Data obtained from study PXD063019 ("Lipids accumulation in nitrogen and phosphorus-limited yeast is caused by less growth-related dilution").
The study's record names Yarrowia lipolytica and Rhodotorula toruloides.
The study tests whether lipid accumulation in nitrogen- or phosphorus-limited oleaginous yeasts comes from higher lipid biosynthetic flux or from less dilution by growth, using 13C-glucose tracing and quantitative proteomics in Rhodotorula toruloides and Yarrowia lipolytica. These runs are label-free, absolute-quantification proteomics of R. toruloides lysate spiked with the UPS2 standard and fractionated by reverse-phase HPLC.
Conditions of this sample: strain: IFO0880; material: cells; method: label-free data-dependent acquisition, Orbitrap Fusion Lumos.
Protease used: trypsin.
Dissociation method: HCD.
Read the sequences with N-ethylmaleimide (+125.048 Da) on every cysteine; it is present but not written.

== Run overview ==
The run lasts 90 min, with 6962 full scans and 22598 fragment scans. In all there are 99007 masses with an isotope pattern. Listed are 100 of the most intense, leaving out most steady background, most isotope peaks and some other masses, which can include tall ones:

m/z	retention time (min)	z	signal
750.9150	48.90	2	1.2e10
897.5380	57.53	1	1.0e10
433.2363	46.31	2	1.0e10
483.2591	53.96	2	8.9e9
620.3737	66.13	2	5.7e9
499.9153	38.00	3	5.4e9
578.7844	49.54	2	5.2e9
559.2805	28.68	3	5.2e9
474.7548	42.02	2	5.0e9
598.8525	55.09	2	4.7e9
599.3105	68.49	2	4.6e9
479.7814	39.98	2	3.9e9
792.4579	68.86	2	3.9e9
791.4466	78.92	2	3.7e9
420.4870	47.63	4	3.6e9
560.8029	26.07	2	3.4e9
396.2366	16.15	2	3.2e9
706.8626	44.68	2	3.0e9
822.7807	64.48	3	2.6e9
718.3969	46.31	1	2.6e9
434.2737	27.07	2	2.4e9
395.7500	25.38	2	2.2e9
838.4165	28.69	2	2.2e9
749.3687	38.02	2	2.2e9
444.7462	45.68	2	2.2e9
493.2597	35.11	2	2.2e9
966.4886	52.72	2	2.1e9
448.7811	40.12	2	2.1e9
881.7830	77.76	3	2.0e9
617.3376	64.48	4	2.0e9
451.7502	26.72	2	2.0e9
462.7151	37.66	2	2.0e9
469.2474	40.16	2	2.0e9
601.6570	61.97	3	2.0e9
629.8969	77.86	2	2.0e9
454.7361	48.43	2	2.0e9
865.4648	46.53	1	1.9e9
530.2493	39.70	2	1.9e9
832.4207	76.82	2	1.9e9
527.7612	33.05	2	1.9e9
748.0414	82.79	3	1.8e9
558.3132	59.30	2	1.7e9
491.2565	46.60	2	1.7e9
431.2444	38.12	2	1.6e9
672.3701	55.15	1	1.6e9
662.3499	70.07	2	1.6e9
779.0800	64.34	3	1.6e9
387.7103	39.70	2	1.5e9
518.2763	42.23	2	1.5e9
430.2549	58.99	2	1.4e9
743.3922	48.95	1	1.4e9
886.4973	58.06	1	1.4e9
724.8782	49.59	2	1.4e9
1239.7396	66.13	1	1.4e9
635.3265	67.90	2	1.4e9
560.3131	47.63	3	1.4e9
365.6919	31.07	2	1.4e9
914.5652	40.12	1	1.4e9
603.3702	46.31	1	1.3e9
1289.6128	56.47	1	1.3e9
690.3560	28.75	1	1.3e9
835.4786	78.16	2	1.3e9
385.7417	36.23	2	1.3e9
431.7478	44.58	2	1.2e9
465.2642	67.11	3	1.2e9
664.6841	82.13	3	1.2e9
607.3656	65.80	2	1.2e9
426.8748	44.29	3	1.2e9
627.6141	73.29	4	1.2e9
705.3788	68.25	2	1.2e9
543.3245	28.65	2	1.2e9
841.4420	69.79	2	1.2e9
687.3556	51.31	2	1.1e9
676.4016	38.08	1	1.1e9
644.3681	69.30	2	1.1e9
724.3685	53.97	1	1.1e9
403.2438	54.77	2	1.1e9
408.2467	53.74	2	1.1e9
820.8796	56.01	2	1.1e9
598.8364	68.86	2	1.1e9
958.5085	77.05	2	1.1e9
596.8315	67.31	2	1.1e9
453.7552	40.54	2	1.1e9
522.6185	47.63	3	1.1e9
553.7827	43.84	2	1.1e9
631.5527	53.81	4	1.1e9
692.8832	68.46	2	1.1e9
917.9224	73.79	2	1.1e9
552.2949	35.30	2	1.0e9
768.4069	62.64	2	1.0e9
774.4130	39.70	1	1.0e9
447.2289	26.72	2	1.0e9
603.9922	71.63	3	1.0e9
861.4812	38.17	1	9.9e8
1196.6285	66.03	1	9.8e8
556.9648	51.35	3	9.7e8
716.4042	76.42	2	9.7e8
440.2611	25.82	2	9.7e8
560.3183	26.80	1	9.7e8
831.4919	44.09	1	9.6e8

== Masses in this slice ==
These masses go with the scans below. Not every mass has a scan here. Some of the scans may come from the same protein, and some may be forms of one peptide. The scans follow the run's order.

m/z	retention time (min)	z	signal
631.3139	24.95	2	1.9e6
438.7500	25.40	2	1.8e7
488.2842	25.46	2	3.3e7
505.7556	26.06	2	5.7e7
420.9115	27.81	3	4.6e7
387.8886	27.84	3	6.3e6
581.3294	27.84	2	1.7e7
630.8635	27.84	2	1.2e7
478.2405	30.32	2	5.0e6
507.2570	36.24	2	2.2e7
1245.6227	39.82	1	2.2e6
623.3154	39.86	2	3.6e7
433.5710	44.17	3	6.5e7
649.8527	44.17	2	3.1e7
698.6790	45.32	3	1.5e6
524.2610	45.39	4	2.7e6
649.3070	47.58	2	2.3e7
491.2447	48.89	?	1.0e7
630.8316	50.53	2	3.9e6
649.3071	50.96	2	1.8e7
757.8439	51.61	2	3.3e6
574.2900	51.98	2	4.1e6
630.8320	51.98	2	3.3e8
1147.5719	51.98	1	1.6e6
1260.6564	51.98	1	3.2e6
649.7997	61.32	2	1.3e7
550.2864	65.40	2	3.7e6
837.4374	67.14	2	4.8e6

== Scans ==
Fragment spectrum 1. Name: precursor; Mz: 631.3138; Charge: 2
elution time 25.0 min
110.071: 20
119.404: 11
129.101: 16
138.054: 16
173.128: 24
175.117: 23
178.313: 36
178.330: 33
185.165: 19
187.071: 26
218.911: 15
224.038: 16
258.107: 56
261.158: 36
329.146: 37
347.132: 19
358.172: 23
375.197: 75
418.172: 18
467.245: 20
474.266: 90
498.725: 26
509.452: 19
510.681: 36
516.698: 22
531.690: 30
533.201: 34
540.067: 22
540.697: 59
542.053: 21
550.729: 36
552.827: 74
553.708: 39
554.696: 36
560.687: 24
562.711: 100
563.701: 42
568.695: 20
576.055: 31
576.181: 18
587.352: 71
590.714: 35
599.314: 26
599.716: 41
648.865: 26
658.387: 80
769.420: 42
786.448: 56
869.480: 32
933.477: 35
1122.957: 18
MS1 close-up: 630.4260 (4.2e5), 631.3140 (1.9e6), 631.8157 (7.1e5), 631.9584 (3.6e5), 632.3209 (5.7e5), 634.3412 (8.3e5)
Potential peptides: {"ADAAM[Oxidation]QAIVNNK": "near certain"}
Peak labels: 261.158 y2, 375.197 y3, 474.266 y4, 587.352 y5, 658.387 y6, 786.448 y7, 933.477 y8, 467.245 y8++, 187.071 b2, 258.107 b3, 329.146 b4, 129.101 y1-H2O, 358.172 y3-NH3, 769.420 y7-NH3, 869.480 y8-CH4SO, 599.314 precursor-CH4SO++, 418.172 int. AAM[Oxidation]Q

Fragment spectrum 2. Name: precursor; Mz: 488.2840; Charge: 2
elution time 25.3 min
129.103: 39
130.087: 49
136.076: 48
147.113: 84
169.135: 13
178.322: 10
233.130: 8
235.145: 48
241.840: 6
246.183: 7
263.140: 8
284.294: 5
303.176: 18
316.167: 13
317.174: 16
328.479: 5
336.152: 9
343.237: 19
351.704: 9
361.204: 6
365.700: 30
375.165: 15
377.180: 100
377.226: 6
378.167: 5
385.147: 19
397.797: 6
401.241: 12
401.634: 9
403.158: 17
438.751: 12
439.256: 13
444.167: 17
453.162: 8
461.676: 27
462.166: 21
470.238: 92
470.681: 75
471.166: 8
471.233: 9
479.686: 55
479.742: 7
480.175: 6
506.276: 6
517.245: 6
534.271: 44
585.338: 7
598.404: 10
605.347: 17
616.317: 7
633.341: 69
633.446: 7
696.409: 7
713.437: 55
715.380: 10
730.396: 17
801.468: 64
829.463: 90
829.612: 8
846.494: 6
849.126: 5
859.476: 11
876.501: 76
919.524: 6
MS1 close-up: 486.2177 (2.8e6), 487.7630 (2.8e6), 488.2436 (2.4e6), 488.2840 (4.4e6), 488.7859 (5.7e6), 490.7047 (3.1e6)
Potential peptides: {"VYDRVPVK": "near certain"}
Peak labels: 147.113 y1, 246.183 y2, 343.237 y3, 598.404 y5, 713.437 y6, 876.501 y7, 438.751 y7++, 263.140 b2, 378.167 b3, 534.271 b4, 633.341 b5, 317.174 b5++, 730.396 b6, 365.700 b6++, 829.463 b7, 129.103 y1-H2O, 130.087 y1-NH3, 696.409 y6-NH3, 859.476 y7-NH3, 517.245 b4-NH3, 616.317 b5-NH3, 235.145 a2, 506.276 a4, 605.347 a5, 801.468 a7, 136.076 Imm-Y, 439.256 y7++ isotope

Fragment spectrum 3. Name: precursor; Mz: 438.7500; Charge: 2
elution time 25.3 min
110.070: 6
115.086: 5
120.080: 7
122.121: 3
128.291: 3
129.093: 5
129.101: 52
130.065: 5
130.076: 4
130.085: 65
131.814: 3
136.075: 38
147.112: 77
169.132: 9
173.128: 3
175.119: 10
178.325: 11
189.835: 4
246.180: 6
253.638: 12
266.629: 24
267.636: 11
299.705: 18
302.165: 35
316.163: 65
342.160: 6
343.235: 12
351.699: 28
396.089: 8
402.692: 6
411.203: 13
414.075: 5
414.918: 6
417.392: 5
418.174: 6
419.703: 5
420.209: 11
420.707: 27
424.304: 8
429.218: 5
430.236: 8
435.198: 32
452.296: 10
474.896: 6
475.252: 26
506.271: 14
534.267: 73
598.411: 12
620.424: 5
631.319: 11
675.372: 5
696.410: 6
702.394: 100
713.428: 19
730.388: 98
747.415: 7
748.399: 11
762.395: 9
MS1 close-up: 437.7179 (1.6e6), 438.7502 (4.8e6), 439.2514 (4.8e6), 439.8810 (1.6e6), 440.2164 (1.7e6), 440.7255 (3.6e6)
Against scan 2, this peptide measures about 99.07 Da lighter. Recurring here: scan 2's y1, y2, y3, y5 and y6. Moved by the same mass, divided by the ion's charge: scan 2's b4 to 435.198 (b3 here), b5 to 534.267 (b4 here), b5++ to 267.636 (b4++ here), b6 to 631.319 (b5 here), b6++ to 316.163 (b5++ here).
Potential peptides: {"YDRVPVK": "near certain"}
Peak labels: 147.112 y1, 246.180 y2, 343.235 y3, 598.411 y5, 299.705 y5++, 713.428 y6, 435.198 b3, 534.267 b4, 267.636 b4++, 631.319 b5, 316.163 b5++, 730.388 b6, 129.101 y1-H2O, 130.085 y1-NH3, 696.410 y6-NH3, 418.174 b3-NH3, 506.271 a4, 702.394 a6, 430.236 precursor-NH3++, 452.296 int. RVPV, 136.075 Imm-Y

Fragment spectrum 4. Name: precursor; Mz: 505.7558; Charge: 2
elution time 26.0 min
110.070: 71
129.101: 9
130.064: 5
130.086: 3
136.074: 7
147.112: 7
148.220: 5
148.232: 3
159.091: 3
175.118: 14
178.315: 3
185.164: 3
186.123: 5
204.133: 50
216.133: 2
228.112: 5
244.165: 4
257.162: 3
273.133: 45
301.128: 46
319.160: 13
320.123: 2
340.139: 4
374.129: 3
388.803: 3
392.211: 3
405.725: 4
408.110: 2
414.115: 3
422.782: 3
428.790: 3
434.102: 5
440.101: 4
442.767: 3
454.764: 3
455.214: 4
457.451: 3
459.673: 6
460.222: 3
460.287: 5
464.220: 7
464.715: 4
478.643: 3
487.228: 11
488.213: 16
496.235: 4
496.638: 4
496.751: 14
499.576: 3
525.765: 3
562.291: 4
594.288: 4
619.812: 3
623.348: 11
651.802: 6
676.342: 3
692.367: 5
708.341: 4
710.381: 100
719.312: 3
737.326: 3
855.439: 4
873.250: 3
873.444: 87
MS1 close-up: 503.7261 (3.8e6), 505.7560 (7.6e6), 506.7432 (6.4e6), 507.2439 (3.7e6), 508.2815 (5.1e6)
Potential peptides: {"HYSYSVVR": "near certain"}
Peak labels: 175.118 y1, 460.287 y4, 623.348 y5, 710.381 y6, 873.444 y7, 301.128 b2, 737.326 b6, 257.162 y2-NH3, 692.367 y6-H2O, 855.439 y7-H2O, 719.312 b6-H2O, 273.133 a2, 496.751 precursor-H2O++, 110.070 Imm-H, 136.074 Imm-Y

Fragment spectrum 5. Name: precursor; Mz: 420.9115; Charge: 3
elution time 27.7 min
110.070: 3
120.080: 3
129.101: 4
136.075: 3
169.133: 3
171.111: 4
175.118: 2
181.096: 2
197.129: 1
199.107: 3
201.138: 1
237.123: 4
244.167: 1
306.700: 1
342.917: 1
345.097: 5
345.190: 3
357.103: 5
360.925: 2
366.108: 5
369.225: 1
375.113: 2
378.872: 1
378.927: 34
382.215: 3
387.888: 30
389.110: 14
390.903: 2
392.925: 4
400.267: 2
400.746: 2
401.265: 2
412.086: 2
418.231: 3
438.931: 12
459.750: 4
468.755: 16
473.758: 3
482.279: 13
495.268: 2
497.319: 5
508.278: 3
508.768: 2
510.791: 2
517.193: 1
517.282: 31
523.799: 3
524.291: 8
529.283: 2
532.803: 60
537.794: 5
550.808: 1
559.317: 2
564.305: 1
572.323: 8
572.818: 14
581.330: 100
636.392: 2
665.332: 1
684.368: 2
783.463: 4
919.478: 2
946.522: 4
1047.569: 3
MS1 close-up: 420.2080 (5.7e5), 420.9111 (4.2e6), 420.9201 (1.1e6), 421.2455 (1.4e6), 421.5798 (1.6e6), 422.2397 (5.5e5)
Potential peptides: {"VPTYFRPRPK": "near certain"}
Peak labels: 244.167 y2, 400.267 y3, 497.319 y4, 400.746 y6++, 482.279 y7++, 532.803 y8++, 581.330 y9++, 387.888 y9+++, 197.129 b2, 129.101 y1-H2O, 636.392 y5-NH3, 783.463 y6-NH3, 946.522 y7-NH3, 1047.569 y8-NH3, 523.799 y8-H2O++, 524.291 y8-NH3++, 572.323 y9-H2O++, 572.818 y9-NH3++, 169.133 a2, 171.111 int. PT-CO, 181.096 int. PT-H2O, 199.107 int. PT, 120.080 Imm-F, 136.075 Imm-Y

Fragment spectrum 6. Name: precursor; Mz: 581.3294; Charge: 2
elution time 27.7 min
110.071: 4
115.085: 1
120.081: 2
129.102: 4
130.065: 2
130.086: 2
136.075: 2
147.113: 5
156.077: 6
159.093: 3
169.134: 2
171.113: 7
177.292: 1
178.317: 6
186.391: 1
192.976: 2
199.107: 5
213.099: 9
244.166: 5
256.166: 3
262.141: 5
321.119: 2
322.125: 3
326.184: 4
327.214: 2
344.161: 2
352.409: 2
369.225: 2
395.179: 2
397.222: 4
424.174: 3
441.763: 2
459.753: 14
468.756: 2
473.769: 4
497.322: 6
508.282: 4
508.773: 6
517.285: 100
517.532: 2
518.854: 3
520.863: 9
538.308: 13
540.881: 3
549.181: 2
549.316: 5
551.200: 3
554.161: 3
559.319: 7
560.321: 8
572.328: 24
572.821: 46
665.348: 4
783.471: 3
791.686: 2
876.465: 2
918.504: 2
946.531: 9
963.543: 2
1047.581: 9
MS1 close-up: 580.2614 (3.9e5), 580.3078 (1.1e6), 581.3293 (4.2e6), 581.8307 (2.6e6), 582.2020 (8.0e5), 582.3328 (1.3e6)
Potential peptides: {"PTYFRPRPK": "near certain"}
Peak labels: 147.113 y1, 244.166 y2, 497.322 y4, 327.214 y5++, 963.543 y7, 199.107 b2, 665.348 b5, 918.504 b7, 459.753 b7++, 508.282 b8++, 129.102 y1-H2O, 130.086 y1-NH3, 783.471 y6-NH3, 946.531 y7-NH3, 473.769 y7-NH3++, 1047.581 y8-NH3, 344.161 b3-H2O, 171.113 a2, 572.328 precursor-H2O++, 572.821 precursor-NH3++, 120.081 Imm-F, 136.075 Imm-Y

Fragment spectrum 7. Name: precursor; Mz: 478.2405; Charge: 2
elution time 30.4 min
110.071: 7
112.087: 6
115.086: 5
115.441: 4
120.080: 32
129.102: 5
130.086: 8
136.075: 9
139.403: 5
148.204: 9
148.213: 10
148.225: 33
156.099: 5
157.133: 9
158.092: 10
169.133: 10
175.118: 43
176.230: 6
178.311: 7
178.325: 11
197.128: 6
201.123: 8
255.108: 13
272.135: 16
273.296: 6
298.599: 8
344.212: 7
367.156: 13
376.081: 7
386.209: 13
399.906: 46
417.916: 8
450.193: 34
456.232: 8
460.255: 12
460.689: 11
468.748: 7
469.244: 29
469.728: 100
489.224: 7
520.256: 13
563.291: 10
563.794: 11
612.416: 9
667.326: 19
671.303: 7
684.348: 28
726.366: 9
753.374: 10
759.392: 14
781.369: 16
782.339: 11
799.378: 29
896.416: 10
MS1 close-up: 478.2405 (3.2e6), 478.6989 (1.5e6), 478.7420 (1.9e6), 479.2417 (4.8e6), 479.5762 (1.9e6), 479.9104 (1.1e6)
Potential peptides: {"RDTFFNR": "likely"}
Peak labels: 175.118 y1, 684.348 y5, 799.378 y6, 272.135 b2, 520.256 b4, 667.326 b5, 781.369 b6, 158.092 y1-NH3, 782.339 y6-NH3, 255.108 b2-NH3, 753.374 a6, 469.244 precursor-H2O++, 469.728 precursor-NH3++, 112.087 Imm-R-NH3, 120.080 Imm-F

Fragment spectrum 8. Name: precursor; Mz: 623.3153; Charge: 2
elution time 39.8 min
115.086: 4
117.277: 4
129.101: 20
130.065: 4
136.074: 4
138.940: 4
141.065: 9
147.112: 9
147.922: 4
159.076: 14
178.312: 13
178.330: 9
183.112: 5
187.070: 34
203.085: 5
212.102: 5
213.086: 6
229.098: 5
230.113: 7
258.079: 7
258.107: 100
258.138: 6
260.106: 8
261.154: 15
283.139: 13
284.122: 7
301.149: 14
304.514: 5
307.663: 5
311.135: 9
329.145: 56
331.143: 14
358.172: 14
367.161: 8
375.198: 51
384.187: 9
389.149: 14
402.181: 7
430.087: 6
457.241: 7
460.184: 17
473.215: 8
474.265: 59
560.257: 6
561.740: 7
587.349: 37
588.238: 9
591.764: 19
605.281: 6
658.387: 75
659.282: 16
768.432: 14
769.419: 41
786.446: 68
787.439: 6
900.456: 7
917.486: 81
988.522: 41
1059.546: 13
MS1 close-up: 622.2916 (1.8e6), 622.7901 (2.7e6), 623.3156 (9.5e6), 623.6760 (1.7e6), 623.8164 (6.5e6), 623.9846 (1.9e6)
Relative to scan 1, this peptide measures about 16.00 Da lighter. Recurring here: that scan's b3, b4, y2, y3, y4, y5, y6 and y7. Moved by the same mass: scan 1's y8 to 917.486.
Potential peptides: {"ADAAMQAIVNNK": "near certain"}
Peak labels: 147.112 y1, 261.154 y2, 375.198 y3, 474.265 y4, 587.349 y5, 658.387 y6, 786.446 y7, 917.486 y8, 988.522 y9, 187.070 b2, 258.107 b3, 329.145 b4, 460.184 b5, 588.238 b6, 659.282 b7, 129.101 y1-H2O, 358.172 y3-NH3, 457.241 y4-NH3, 769.419 y7-NH3, 900.456 y8-NH3, 311.135 b4-H2O, 159.076 a2, 230.113 a3, 301.149 a4, 203.085 int. AM, 260.106 int. MQ, 331.143 int. AMQ, 389.149 int. DAAM, 402.181 int. AAMQ

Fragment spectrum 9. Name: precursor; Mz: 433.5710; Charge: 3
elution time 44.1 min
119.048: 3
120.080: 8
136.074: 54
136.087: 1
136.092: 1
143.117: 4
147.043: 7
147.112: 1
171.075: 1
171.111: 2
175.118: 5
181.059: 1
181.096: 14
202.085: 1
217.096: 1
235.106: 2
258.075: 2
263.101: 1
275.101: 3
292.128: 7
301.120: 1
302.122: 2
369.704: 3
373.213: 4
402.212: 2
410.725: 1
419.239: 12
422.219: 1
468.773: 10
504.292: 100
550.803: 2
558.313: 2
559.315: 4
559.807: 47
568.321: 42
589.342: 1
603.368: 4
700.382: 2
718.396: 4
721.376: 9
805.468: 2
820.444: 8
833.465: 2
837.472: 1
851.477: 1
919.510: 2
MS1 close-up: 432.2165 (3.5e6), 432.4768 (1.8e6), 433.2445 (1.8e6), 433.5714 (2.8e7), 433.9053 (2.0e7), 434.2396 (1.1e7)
Potential peptides: {"YQAVVYRPFR": "near certain"}
Peak labels: 175.118 y1, 419.239 y3, 369.704 y5++, 837.472 y6, 468.773 y7++, 504.292 y8++, 568.321 y9++, 292.128 b2, 402.212 y3-NH3, 558.313 y4-NH3, 721.376 y5-NH3, 820.444 y6-NH3, 410.725 y6-NH3++, 919.510 y7-NH3, 559.807 y9-NH3++, 275.101 b2-NH3, 143.117 int. AV-CO, 171.111 int. AV, 120.080 Imm-F, 136.074 Imm-Y

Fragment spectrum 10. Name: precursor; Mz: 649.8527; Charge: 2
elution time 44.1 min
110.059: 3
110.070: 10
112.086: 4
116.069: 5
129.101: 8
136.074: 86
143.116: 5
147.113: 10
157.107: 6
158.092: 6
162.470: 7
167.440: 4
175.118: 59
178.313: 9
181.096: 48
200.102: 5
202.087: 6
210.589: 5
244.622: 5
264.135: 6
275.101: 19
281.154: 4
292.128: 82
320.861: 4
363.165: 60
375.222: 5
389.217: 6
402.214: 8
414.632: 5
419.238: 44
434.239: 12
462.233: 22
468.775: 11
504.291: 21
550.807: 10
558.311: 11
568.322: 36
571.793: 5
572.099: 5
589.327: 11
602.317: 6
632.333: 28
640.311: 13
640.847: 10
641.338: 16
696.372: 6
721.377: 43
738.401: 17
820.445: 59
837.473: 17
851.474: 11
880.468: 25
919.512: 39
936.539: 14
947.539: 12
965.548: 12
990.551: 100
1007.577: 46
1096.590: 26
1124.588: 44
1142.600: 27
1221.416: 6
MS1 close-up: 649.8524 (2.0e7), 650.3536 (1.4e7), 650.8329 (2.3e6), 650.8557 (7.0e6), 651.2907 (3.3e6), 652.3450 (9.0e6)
The same neutral mass as scan 9, in a different charge state and at about the same time. Recurring here: scan 9's b2, y1, y3, y6, y7++, y8++ and y9++.
Potential peptides: {"YQAVVYRPFR": "near certain"}
Peak labels: 175.118 y1, 419.238 y3, 738.401 y5, 837.473 y6, 936.539 y7, 468.775 y7++, 1007.577 y8, 504.291 y8++, 568.322 y9++, 292.128 b2, 363.165 b3, 462.233 b4, 880.468 b7, 1124.588 b9, 157.107 y1-H2O, 158.092 y1-NH3, 402.214 y3-NH3, 558.311 y4-NH3, 721.377 y5-NH3, 820.445 y6-NH3, 919.512 y7-NH3, 990.551 y8-NH3, 275.101 b2-NH3, 264.135 a2, 434.239 a4, 1096.590 a9, 640.847 precursor-H2O++, 641.338 precursor-NH3++, 200.102 int. QA, 112.086 Imm-R-NH3, 136.074 Imm-Y

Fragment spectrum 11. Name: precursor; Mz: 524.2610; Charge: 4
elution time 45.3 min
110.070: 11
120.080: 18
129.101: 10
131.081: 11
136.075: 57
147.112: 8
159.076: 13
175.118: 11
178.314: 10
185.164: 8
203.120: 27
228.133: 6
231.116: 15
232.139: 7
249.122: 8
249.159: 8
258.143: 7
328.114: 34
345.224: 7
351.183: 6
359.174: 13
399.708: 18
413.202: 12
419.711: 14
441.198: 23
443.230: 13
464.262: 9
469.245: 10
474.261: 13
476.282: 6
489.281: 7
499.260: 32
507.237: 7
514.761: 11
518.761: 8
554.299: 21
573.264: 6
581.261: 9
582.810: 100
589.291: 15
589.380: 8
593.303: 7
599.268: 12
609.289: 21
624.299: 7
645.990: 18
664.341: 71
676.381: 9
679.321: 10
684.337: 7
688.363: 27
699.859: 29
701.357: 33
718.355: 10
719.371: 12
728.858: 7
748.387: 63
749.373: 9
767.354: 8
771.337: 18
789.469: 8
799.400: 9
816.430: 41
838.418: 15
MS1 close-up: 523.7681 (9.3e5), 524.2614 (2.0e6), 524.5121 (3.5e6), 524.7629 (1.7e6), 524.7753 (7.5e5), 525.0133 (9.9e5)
Potential peptides: {"ASPDDIPAYGGIVHPDGERK": "near certain"}
Peak labels: 147.112 y1, 489.281 y4, 701.357 y6, 351.183 y6++, 838.418 y7, 419.711 y7++, 469.245 y8++, 554.299 y10++, 582.810 y11++, 664.341 y12++, 443.230 y12+++, 699.859 y13++, 748.387 y14++, 499.260 y14+++, 645.990 y18+++, 159.076 b2, 599.268 b6, 767.354 b8, 129.101 y1-H2O, 684.337 y6-NH3, 581.261 b6-H2O, 131.081 a2, 228.133 a3, 328.114 int. PDD, 441.198 int. PDDI, 609.289 int. PDDIPA, 110.070 Imm-H, 136.075 Imm-Y

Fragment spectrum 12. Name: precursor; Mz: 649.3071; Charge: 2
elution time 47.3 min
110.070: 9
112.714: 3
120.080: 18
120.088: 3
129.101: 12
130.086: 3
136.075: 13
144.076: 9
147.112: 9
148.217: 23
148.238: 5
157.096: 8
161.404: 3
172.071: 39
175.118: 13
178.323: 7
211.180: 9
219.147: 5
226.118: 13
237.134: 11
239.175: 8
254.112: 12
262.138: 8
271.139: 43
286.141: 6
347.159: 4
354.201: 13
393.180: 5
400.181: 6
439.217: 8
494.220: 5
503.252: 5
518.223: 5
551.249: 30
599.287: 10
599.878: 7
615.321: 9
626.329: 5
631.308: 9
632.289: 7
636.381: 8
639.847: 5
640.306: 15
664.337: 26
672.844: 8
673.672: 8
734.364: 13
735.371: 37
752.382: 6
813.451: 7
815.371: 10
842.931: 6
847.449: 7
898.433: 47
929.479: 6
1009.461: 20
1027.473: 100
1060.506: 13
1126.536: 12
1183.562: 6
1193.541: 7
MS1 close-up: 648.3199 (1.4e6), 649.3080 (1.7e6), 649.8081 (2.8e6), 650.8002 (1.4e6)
Potential peptides: {"NGVEYALGTMDK": "near certain"}
Peak labels: 147.112 y1, 262.138 y2, 393.180 y3, 494.220 y4, 551.249 y5, 664.337 y6, 735.371 y7, 898.433 y8, 1027.473 y9, 1126.536 y10, 1183.562 y11, 172.071 b2, 271.139 b3, 400.181 b4, 129.101 y1-H2O, 130.086 y1-NH3, 1009.461 y9-H2O, 254.112 b3-NH3, 144.076 a2, 640.306 precursor-H2O++, 157.096 int. GV, 286.141 int. GVE, 136.075 Imm-Y

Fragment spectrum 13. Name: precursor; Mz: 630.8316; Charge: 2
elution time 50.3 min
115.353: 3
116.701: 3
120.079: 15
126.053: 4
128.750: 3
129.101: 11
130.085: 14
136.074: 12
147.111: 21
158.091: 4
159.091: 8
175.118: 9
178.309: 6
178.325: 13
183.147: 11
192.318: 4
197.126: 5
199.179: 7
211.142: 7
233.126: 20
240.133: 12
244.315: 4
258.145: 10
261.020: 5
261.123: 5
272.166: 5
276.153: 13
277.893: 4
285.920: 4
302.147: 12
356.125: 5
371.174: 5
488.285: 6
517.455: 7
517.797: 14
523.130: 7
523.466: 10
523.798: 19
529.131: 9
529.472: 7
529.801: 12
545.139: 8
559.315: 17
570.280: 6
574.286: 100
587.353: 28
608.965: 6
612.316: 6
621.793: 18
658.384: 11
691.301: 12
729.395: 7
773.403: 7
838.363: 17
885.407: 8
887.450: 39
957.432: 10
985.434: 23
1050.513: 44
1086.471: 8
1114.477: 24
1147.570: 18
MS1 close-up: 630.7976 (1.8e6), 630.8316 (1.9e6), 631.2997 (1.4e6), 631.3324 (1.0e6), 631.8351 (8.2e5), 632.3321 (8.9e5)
Potential peptides: {"IPYNDVAALER": "near certain"}
Peak labels: 175.118 y1, 488.285 y4, 559.315 y5, 658.384 y6, 773.403 y7, 887.450 y8, 1050.513 y9, 1147.570 y10, 574.286 y10++, 211.142 b2, 158.091 y1-NH3, 183.147 a2, 136.074 Imm-Y

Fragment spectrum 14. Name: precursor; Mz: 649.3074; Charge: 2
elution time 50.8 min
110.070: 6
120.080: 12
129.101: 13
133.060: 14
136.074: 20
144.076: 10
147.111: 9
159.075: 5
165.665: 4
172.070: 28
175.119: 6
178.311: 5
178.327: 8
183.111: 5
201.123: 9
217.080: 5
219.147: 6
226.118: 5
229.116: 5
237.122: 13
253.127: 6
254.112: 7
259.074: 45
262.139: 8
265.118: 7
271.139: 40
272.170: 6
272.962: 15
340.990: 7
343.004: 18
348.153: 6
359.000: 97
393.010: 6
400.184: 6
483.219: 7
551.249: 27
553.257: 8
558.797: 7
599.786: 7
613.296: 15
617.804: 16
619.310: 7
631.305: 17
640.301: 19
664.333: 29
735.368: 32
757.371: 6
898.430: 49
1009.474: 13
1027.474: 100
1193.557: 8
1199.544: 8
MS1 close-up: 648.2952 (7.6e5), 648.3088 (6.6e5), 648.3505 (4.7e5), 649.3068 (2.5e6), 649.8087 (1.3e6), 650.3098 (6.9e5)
Same precursor as scan 12, but 3 min later. Shared peaks include that scan's b4, y1, y2, y5, y6, y7, y8 and y9.
Potential peptides: {"NGVEYALGTMDK": "near certain"}
Peak labels: 147.111 y1, 262.139 y2, 551.249 y5, 664.333 y6, 735.368 y7, 898.430 y8, 1027.474 y9, 172.070 b2, 271.139 b3, 400.184 b4, 129.101 y1-H2O, 1009.474 y9-H2O, 253.127 b3-H2O, 254.112 b3-NH3, 144.076 a2, 640.301 precursor-H2O++, 159.075 int. GT, 201.123 int. VE-CO, 229.116 int. VE, 136.074 Imm-Y

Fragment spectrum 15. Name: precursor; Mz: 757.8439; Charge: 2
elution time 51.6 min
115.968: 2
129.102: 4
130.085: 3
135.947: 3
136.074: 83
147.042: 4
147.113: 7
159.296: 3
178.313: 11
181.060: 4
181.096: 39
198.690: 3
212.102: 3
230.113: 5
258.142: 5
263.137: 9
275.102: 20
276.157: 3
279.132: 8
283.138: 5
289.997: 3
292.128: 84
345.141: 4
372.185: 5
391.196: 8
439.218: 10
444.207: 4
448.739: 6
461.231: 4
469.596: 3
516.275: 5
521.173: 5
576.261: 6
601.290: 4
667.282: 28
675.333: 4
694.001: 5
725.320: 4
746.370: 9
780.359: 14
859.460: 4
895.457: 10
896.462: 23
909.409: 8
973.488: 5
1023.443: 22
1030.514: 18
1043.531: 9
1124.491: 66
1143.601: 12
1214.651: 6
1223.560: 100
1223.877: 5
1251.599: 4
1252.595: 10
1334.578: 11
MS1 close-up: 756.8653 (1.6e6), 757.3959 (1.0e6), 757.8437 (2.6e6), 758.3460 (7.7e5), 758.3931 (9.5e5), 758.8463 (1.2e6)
Potential peptides: {"YQVTNEICYEK": "near certain"}
Peak labels: 147.113 y1, 276.157 y2, 439.218 y3, 780.359 y5, 909.409 y6, 1023.443 y7, 1124.491 y8, 1223.560 y9, 292.128 b2, 391.196 b3, 129.102 y1-H2O, 130.085 y1-NH3, 258.142 y2-H2O, 275.102 b2-NH3, 345.141 int. TNE, 444.207 int. VTNE, 521.173 int. CYE, 136.074 Imm-Y

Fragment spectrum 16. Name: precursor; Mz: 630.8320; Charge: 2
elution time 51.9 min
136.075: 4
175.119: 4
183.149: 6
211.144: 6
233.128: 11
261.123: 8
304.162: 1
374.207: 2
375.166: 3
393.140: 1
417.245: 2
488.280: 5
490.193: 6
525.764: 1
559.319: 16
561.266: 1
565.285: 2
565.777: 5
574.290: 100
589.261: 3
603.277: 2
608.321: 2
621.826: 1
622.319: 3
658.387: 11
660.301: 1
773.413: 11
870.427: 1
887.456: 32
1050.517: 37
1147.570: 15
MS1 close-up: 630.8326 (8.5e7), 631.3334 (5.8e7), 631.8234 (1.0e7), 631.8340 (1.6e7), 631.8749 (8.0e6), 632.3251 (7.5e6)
Same precursor as scan 13, but 2 min later. Recurring here: that scan's y4, y5, y6, y7, y8, y9, y10 and y10++.
Potential peptides: {"IPYNDVAALER": "near certain"}
Peak labels: 175.119 y1, 304.162 y2, 417.245 y3, 488.280 y4, 559.319 y5, 658.387 y6, 773.413 y7, 887.456 y8, 1050.517 y9, 525.764 y9++, 1147.570 y10, 574.290 y10++, 211.144 b2, 374.207 b3, 603.277 b5, 870.427 y8-NH3, 565.285 y10-H2O++, 565.777 y10-NH3++, 183.149 a2, 621.826 precursor-H2O++, 622.319 precursor-NH3++, 233.128 int. PY-CO, 261.123 int. PY, 375.166 int. PYN, 393.140 int. YND, 490.193 int. PYND, 589.261 int. PYNDV, 660.301 int. PYNDVA, 136.075 Imm-Y

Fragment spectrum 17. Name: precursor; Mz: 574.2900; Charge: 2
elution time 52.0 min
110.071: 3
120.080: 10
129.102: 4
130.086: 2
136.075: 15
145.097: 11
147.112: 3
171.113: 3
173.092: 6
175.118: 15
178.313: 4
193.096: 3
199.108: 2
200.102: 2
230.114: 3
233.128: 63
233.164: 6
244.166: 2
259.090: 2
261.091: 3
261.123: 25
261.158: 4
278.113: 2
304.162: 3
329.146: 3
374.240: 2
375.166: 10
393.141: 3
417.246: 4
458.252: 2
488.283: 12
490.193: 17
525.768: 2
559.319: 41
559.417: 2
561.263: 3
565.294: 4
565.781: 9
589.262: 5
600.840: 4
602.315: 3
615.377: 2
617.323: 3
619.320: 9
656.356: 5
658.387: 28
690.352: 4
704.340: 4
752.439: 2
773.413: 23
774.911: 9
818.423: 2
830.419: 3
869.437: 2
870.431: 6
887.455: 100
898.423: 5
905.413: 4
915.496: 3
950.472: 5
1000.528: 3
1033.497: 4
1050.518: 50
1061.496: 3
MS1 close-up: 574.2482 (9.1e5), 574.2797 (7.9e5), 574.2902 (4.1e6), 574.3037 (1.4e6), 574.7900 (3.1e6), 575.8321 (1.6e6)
Against scan 13, the neutral mass is about 113.08 Da lighter. Shared peaks include that scan's y1, y4, y5, y6, y7, y8 and y9.
Potential peptides: {"PYNDVAALER": "near certain"}
Peak labels: 175.118 y1, 304.162 y2, 417.246 y3, 488.283 y4, 559.319 y5, 658.387 y6, 773.413 y7, 887.455 y8, 1050.518 y9, 525.768 y9++, 261.123 b2, 375.166 b3, 490.193 b4, 589.262 b5, 870.431 y8-NH3, 1033.497 y9-NH3, 233.128 a2, 561.263 a5, 565.781 precursor-NH3++, 171.113 int. VA, 278.113 int. YN, 329.146 int. NDV, 393.141 int. YND, 136.075 Imm-Y

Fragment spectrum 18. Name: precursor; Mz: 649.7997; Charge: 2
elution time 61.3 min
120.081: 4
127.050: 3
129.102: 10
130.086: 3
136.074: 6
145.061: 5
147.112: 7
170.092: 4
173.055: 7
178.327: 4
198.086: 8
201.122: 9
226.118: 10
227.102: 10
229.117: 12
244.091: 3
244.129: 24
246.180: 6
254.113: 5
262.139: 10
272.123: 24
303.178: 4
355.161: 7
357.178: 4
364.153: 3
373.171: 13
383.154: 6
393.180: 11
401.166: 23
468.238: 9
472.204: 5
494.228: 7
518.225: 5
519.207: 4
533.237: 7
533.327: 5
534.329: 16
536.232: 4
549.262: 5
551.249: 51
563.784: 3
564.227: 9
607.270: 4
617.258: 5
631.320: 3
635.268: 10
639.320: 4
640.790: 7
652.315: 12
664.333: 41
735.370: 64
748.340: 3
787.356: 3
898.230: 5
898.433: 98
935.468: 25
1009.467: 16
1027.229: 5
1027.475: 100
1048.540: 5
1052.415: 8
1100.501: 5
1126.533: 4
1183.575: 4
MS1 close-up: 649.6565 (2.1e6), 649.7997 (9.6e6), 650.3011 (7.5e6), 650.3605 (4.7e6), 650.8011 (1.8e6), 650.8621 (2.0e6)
Relative to scan 14, this peptide measures about 0.98 Da heavier. Recurring here: that scan's y1, y2, y5, y6, y7, y8 and y9. Shifted by that mass: that scan's b2 to 173.055, b3 to 272.123, b4 to 401.166.
Potential peptides: {"N[Deamidated]GVEYALGTMDK": "near certain"}
Peak labels: 147.112 y1, 262.139 y2, 393.180 y3, 494.228 y4, 551.249 y5, 664.333 y6, 735.370 y7, 898.433 y8, 1027.475 y9, 1126.533 y10, 563.784 y10++, 1183.575 y11, 173.055 b2, 272.123 b3, 401.166 b4, 564.227 b5, 635.268 b6, 748.340 b7, 129.102 y1-H2O, 130.086 y1-NH3, 533.237 y5-H2O, 1009.467 y9-H2O, 254.113 b3-H2O, 383.154 b4-H2O, 617.258 b6-H2O, 787.356 b8-H2O, 145.061 a2, 244.129 a3, 373.171 a4, 536.232 a5, 607.270 a6, 640.790 precursor-H2O++, 201.122 int. VE-CO, 229.117 int. VE, 364.153 int. EYA, 136.074 Imm-Y

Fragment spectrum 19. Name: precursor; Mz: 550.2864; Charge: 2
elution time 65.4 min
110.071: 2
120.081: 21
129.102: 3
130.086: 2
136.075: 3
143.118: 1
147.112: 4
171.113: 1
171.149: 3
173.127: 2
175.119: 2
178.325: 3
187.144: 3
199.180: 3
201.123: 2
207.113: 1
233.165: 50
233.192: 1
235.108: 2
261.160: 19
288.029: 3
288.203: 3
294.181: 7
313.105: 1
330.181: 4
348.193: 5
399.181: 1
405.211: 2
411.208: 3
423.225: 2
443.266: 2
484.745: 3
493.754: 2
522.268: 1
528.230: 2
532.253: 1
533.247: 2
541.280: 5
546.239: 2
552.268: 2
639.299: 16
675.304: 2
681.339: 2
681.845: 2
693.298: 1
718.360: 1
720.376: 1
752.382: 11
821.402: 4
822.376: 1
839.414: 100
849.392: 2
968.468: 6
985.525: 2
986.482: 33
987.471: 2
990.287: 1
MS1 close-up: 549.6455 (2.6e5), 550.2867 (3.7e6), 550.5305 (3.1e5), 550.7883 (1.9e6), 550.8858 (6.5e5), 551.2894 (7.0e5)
Potential peptides: {"IFSLSEEFK": "near certain"}
Peak labels: 147.112 y1, 294.181 y2, 423.225 y3, 552.268 y4, 639.299 y5, 752.382 y6, 839.414 y7, 986.482 y8, 261.160 b2, 348.193 b3, 129.102 y1-H2O, 130.086 y1-NH3, 405.211 y3-H2O, 821.402 y7-H2O, 411.208 y7-H2O++, 968.468 y8-H2O, 484.745 y8-H2O++, 330.181 b3-H2O, 443.266 b4-H2O, 233.165 a2, 541.280 precursor-H2O++, 173.127 int. SL-CO, 201.123 int. SL, 207.113 int. FS-CO, 235.108 int. FS, 120.081 Imm-F

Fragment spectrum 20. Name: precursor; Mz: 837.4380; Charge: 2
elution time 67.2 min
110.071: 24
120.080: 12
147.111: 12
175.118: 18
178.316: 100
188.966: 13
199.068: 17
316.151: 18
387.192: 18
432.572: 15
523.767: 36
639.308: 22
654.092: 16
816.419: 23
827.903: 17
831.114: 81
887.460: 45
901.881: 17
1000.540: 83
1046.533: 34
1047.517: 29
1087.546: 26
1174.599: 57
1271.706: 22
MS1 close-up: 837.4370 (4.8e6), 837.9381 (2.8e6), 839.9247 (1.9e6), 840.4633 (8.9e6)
Potential peptides: {"SDIALSSLAAEQDVVR": "very likely"}
Peak labels: 175.118 y1, 816.419 y7, 887.460 y8, 1000.540 y9, 1174.599 y11, 316.151 b3, 387.192 b4

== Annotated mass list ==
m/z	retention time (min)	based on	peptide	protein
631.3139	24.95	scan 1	ADAAM[Oxidation]QAIVNNK	DNA-directed RNA polymerase subunit (A0A0K3CE40)
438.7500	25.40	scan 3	YDRVPVK	RNA helicase (A0A2S9ZW09)
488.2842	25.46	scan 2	VYDRVPVK	RNA helicase (A0A2S9ZW09)
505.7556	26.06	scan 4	HYSYSVVR	NADH-ubiquinone oxidoreductase 20 kDa subunit (A0A2T0AHZ3)
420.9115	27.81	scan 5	VPTYFRPRPK	DNA-directed RNA polymerase subunit (A0A0K3CE40)
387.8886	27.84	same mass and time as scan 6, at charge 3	PTYFRPRPK	DNA-directed RNA polymerase subunit (A0A0K3CE40)
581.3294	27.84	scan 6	PTYFRPRPK	DNA-directed RNA polymerase subunit (A0A0K3CE40)
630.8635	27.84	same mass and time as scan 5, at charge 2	VPTYFRPRPK	DNA-directed RNA polymerase subunit (A0A0K3CE40)
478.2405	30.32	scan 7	RDTFFNR (uncertain)	DNA-directed RNA polymerase subunit (A0A0K3CE40), if the peptide is right
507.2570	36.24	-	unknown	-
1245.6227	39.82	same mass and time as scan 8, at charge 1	ADAAMQAIVNNK	DNA-directed RNA polymerase subunit (A0A0K3CE40)
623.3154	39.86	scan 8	ADAAMQAIVNNK	DNA-directed RNA polymerase subunit (A0A0K3CE40)
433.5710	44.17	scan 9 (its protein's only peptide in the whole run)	YQAVVYRPFR	RHTO0S21e02696g1_1 (A0A061BG80) (rests on one peptide)
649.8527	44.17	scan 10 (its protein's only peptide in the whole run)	YQAVVYRPFR	RHTO0S21e02696g1_1 (A0A061BG80) (rests on one peptide)
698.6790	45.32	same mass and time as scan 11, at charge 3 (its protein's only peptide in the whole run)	ASPDDIPAYGGIVHPDGERK	DNA polymerase delta subunit 3 (A0A0K3CAE5) (rests on one peptide)
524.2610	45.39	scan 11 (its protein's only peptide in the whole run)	ASPDDIPAYGGIVHPDGERK	DNA polymerase delta subunit 3 (A0A0K3CAE5) (rests on one peptide)
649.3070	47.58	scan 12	NGVEYALGTMDK	NADH-ubiquinone oxidoreductase 20 kDa subunit (A0A2T0AHZ3)
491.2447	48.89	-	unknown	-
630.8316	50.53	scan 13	IPYNDVAALER	ornithine aminotransferase (A0A0K3CFI5)
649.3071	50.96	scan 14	NGVEYALGTMDK	NADH-ubiquinone oxidoreductase 20 kDa subunit (A0A2T0AHZ3)
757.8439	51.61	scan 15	YQVTNEICYEK	RNA helicase (A0A2S9ZW09)
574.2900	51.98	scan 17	PYNDVAALER	ornithine aminotransferase (A0A0K3CFI5)
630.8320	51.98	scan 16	IPYNDVAALER	ornithine aminotransferase (A0A0K3CFI5)
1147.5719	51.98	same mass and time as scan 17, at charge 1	PYNDVAALER	ornithine aminotransferase (A0A0K3CFI5)
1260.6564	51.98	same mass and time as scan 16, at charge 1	IPYNDVAALER	ornithine aminotransferase (A0A0K3CFI5)
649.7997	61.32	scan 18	N[Deamidated]GVEYALGTMDK	NADH-ubiquinone oxidoreductase 20 kDa subunit (A0A2T0AHZ3)
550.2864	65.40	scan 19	IFSLSEEFK	RNA helicase (A0A2S9ZW09)
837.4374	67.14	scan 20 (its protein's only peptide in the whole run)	SDIALSSLAAEQDVVR	Putative cytoplasm protein (A0A2T0A4N2) (rests on one peptide)

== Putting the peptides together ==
- Scans 1, 5, 6 and 8: 3 peptides of DNA-directed RNA polymerase subunit (FGENESH: predicted gene_5.196, A0A0K3CE40). These scans cover residues 31-40 and 1385-1396 of its 1804 residues. Scan 7 may belong here too.
- Scans 2, 3, 15 and 19: 4 peptides of RNA helicase (AAT19DRAFT_11595, A0A2S9ZW09). These scans cover residues 744-754, 1060-1068 and 1919-1926 of its 2195 residues.
- Scans 4, 12, 14 and 18: 2 peptides of NADH-ubiquinone oxidoreductase 20 kDa subunit (AAT19DRAFT_8699, A0A2T0AHZ3). These scans cover residues 116-127 and 219-226 of its 409 residues.
- Scans 13, 16 and 17: 2 peptides of ornithine aminotransferase (FGENESH: predicted gene_6.511, A0A0K3CFI5). These scans cover residues 219-229 of its 485 residues.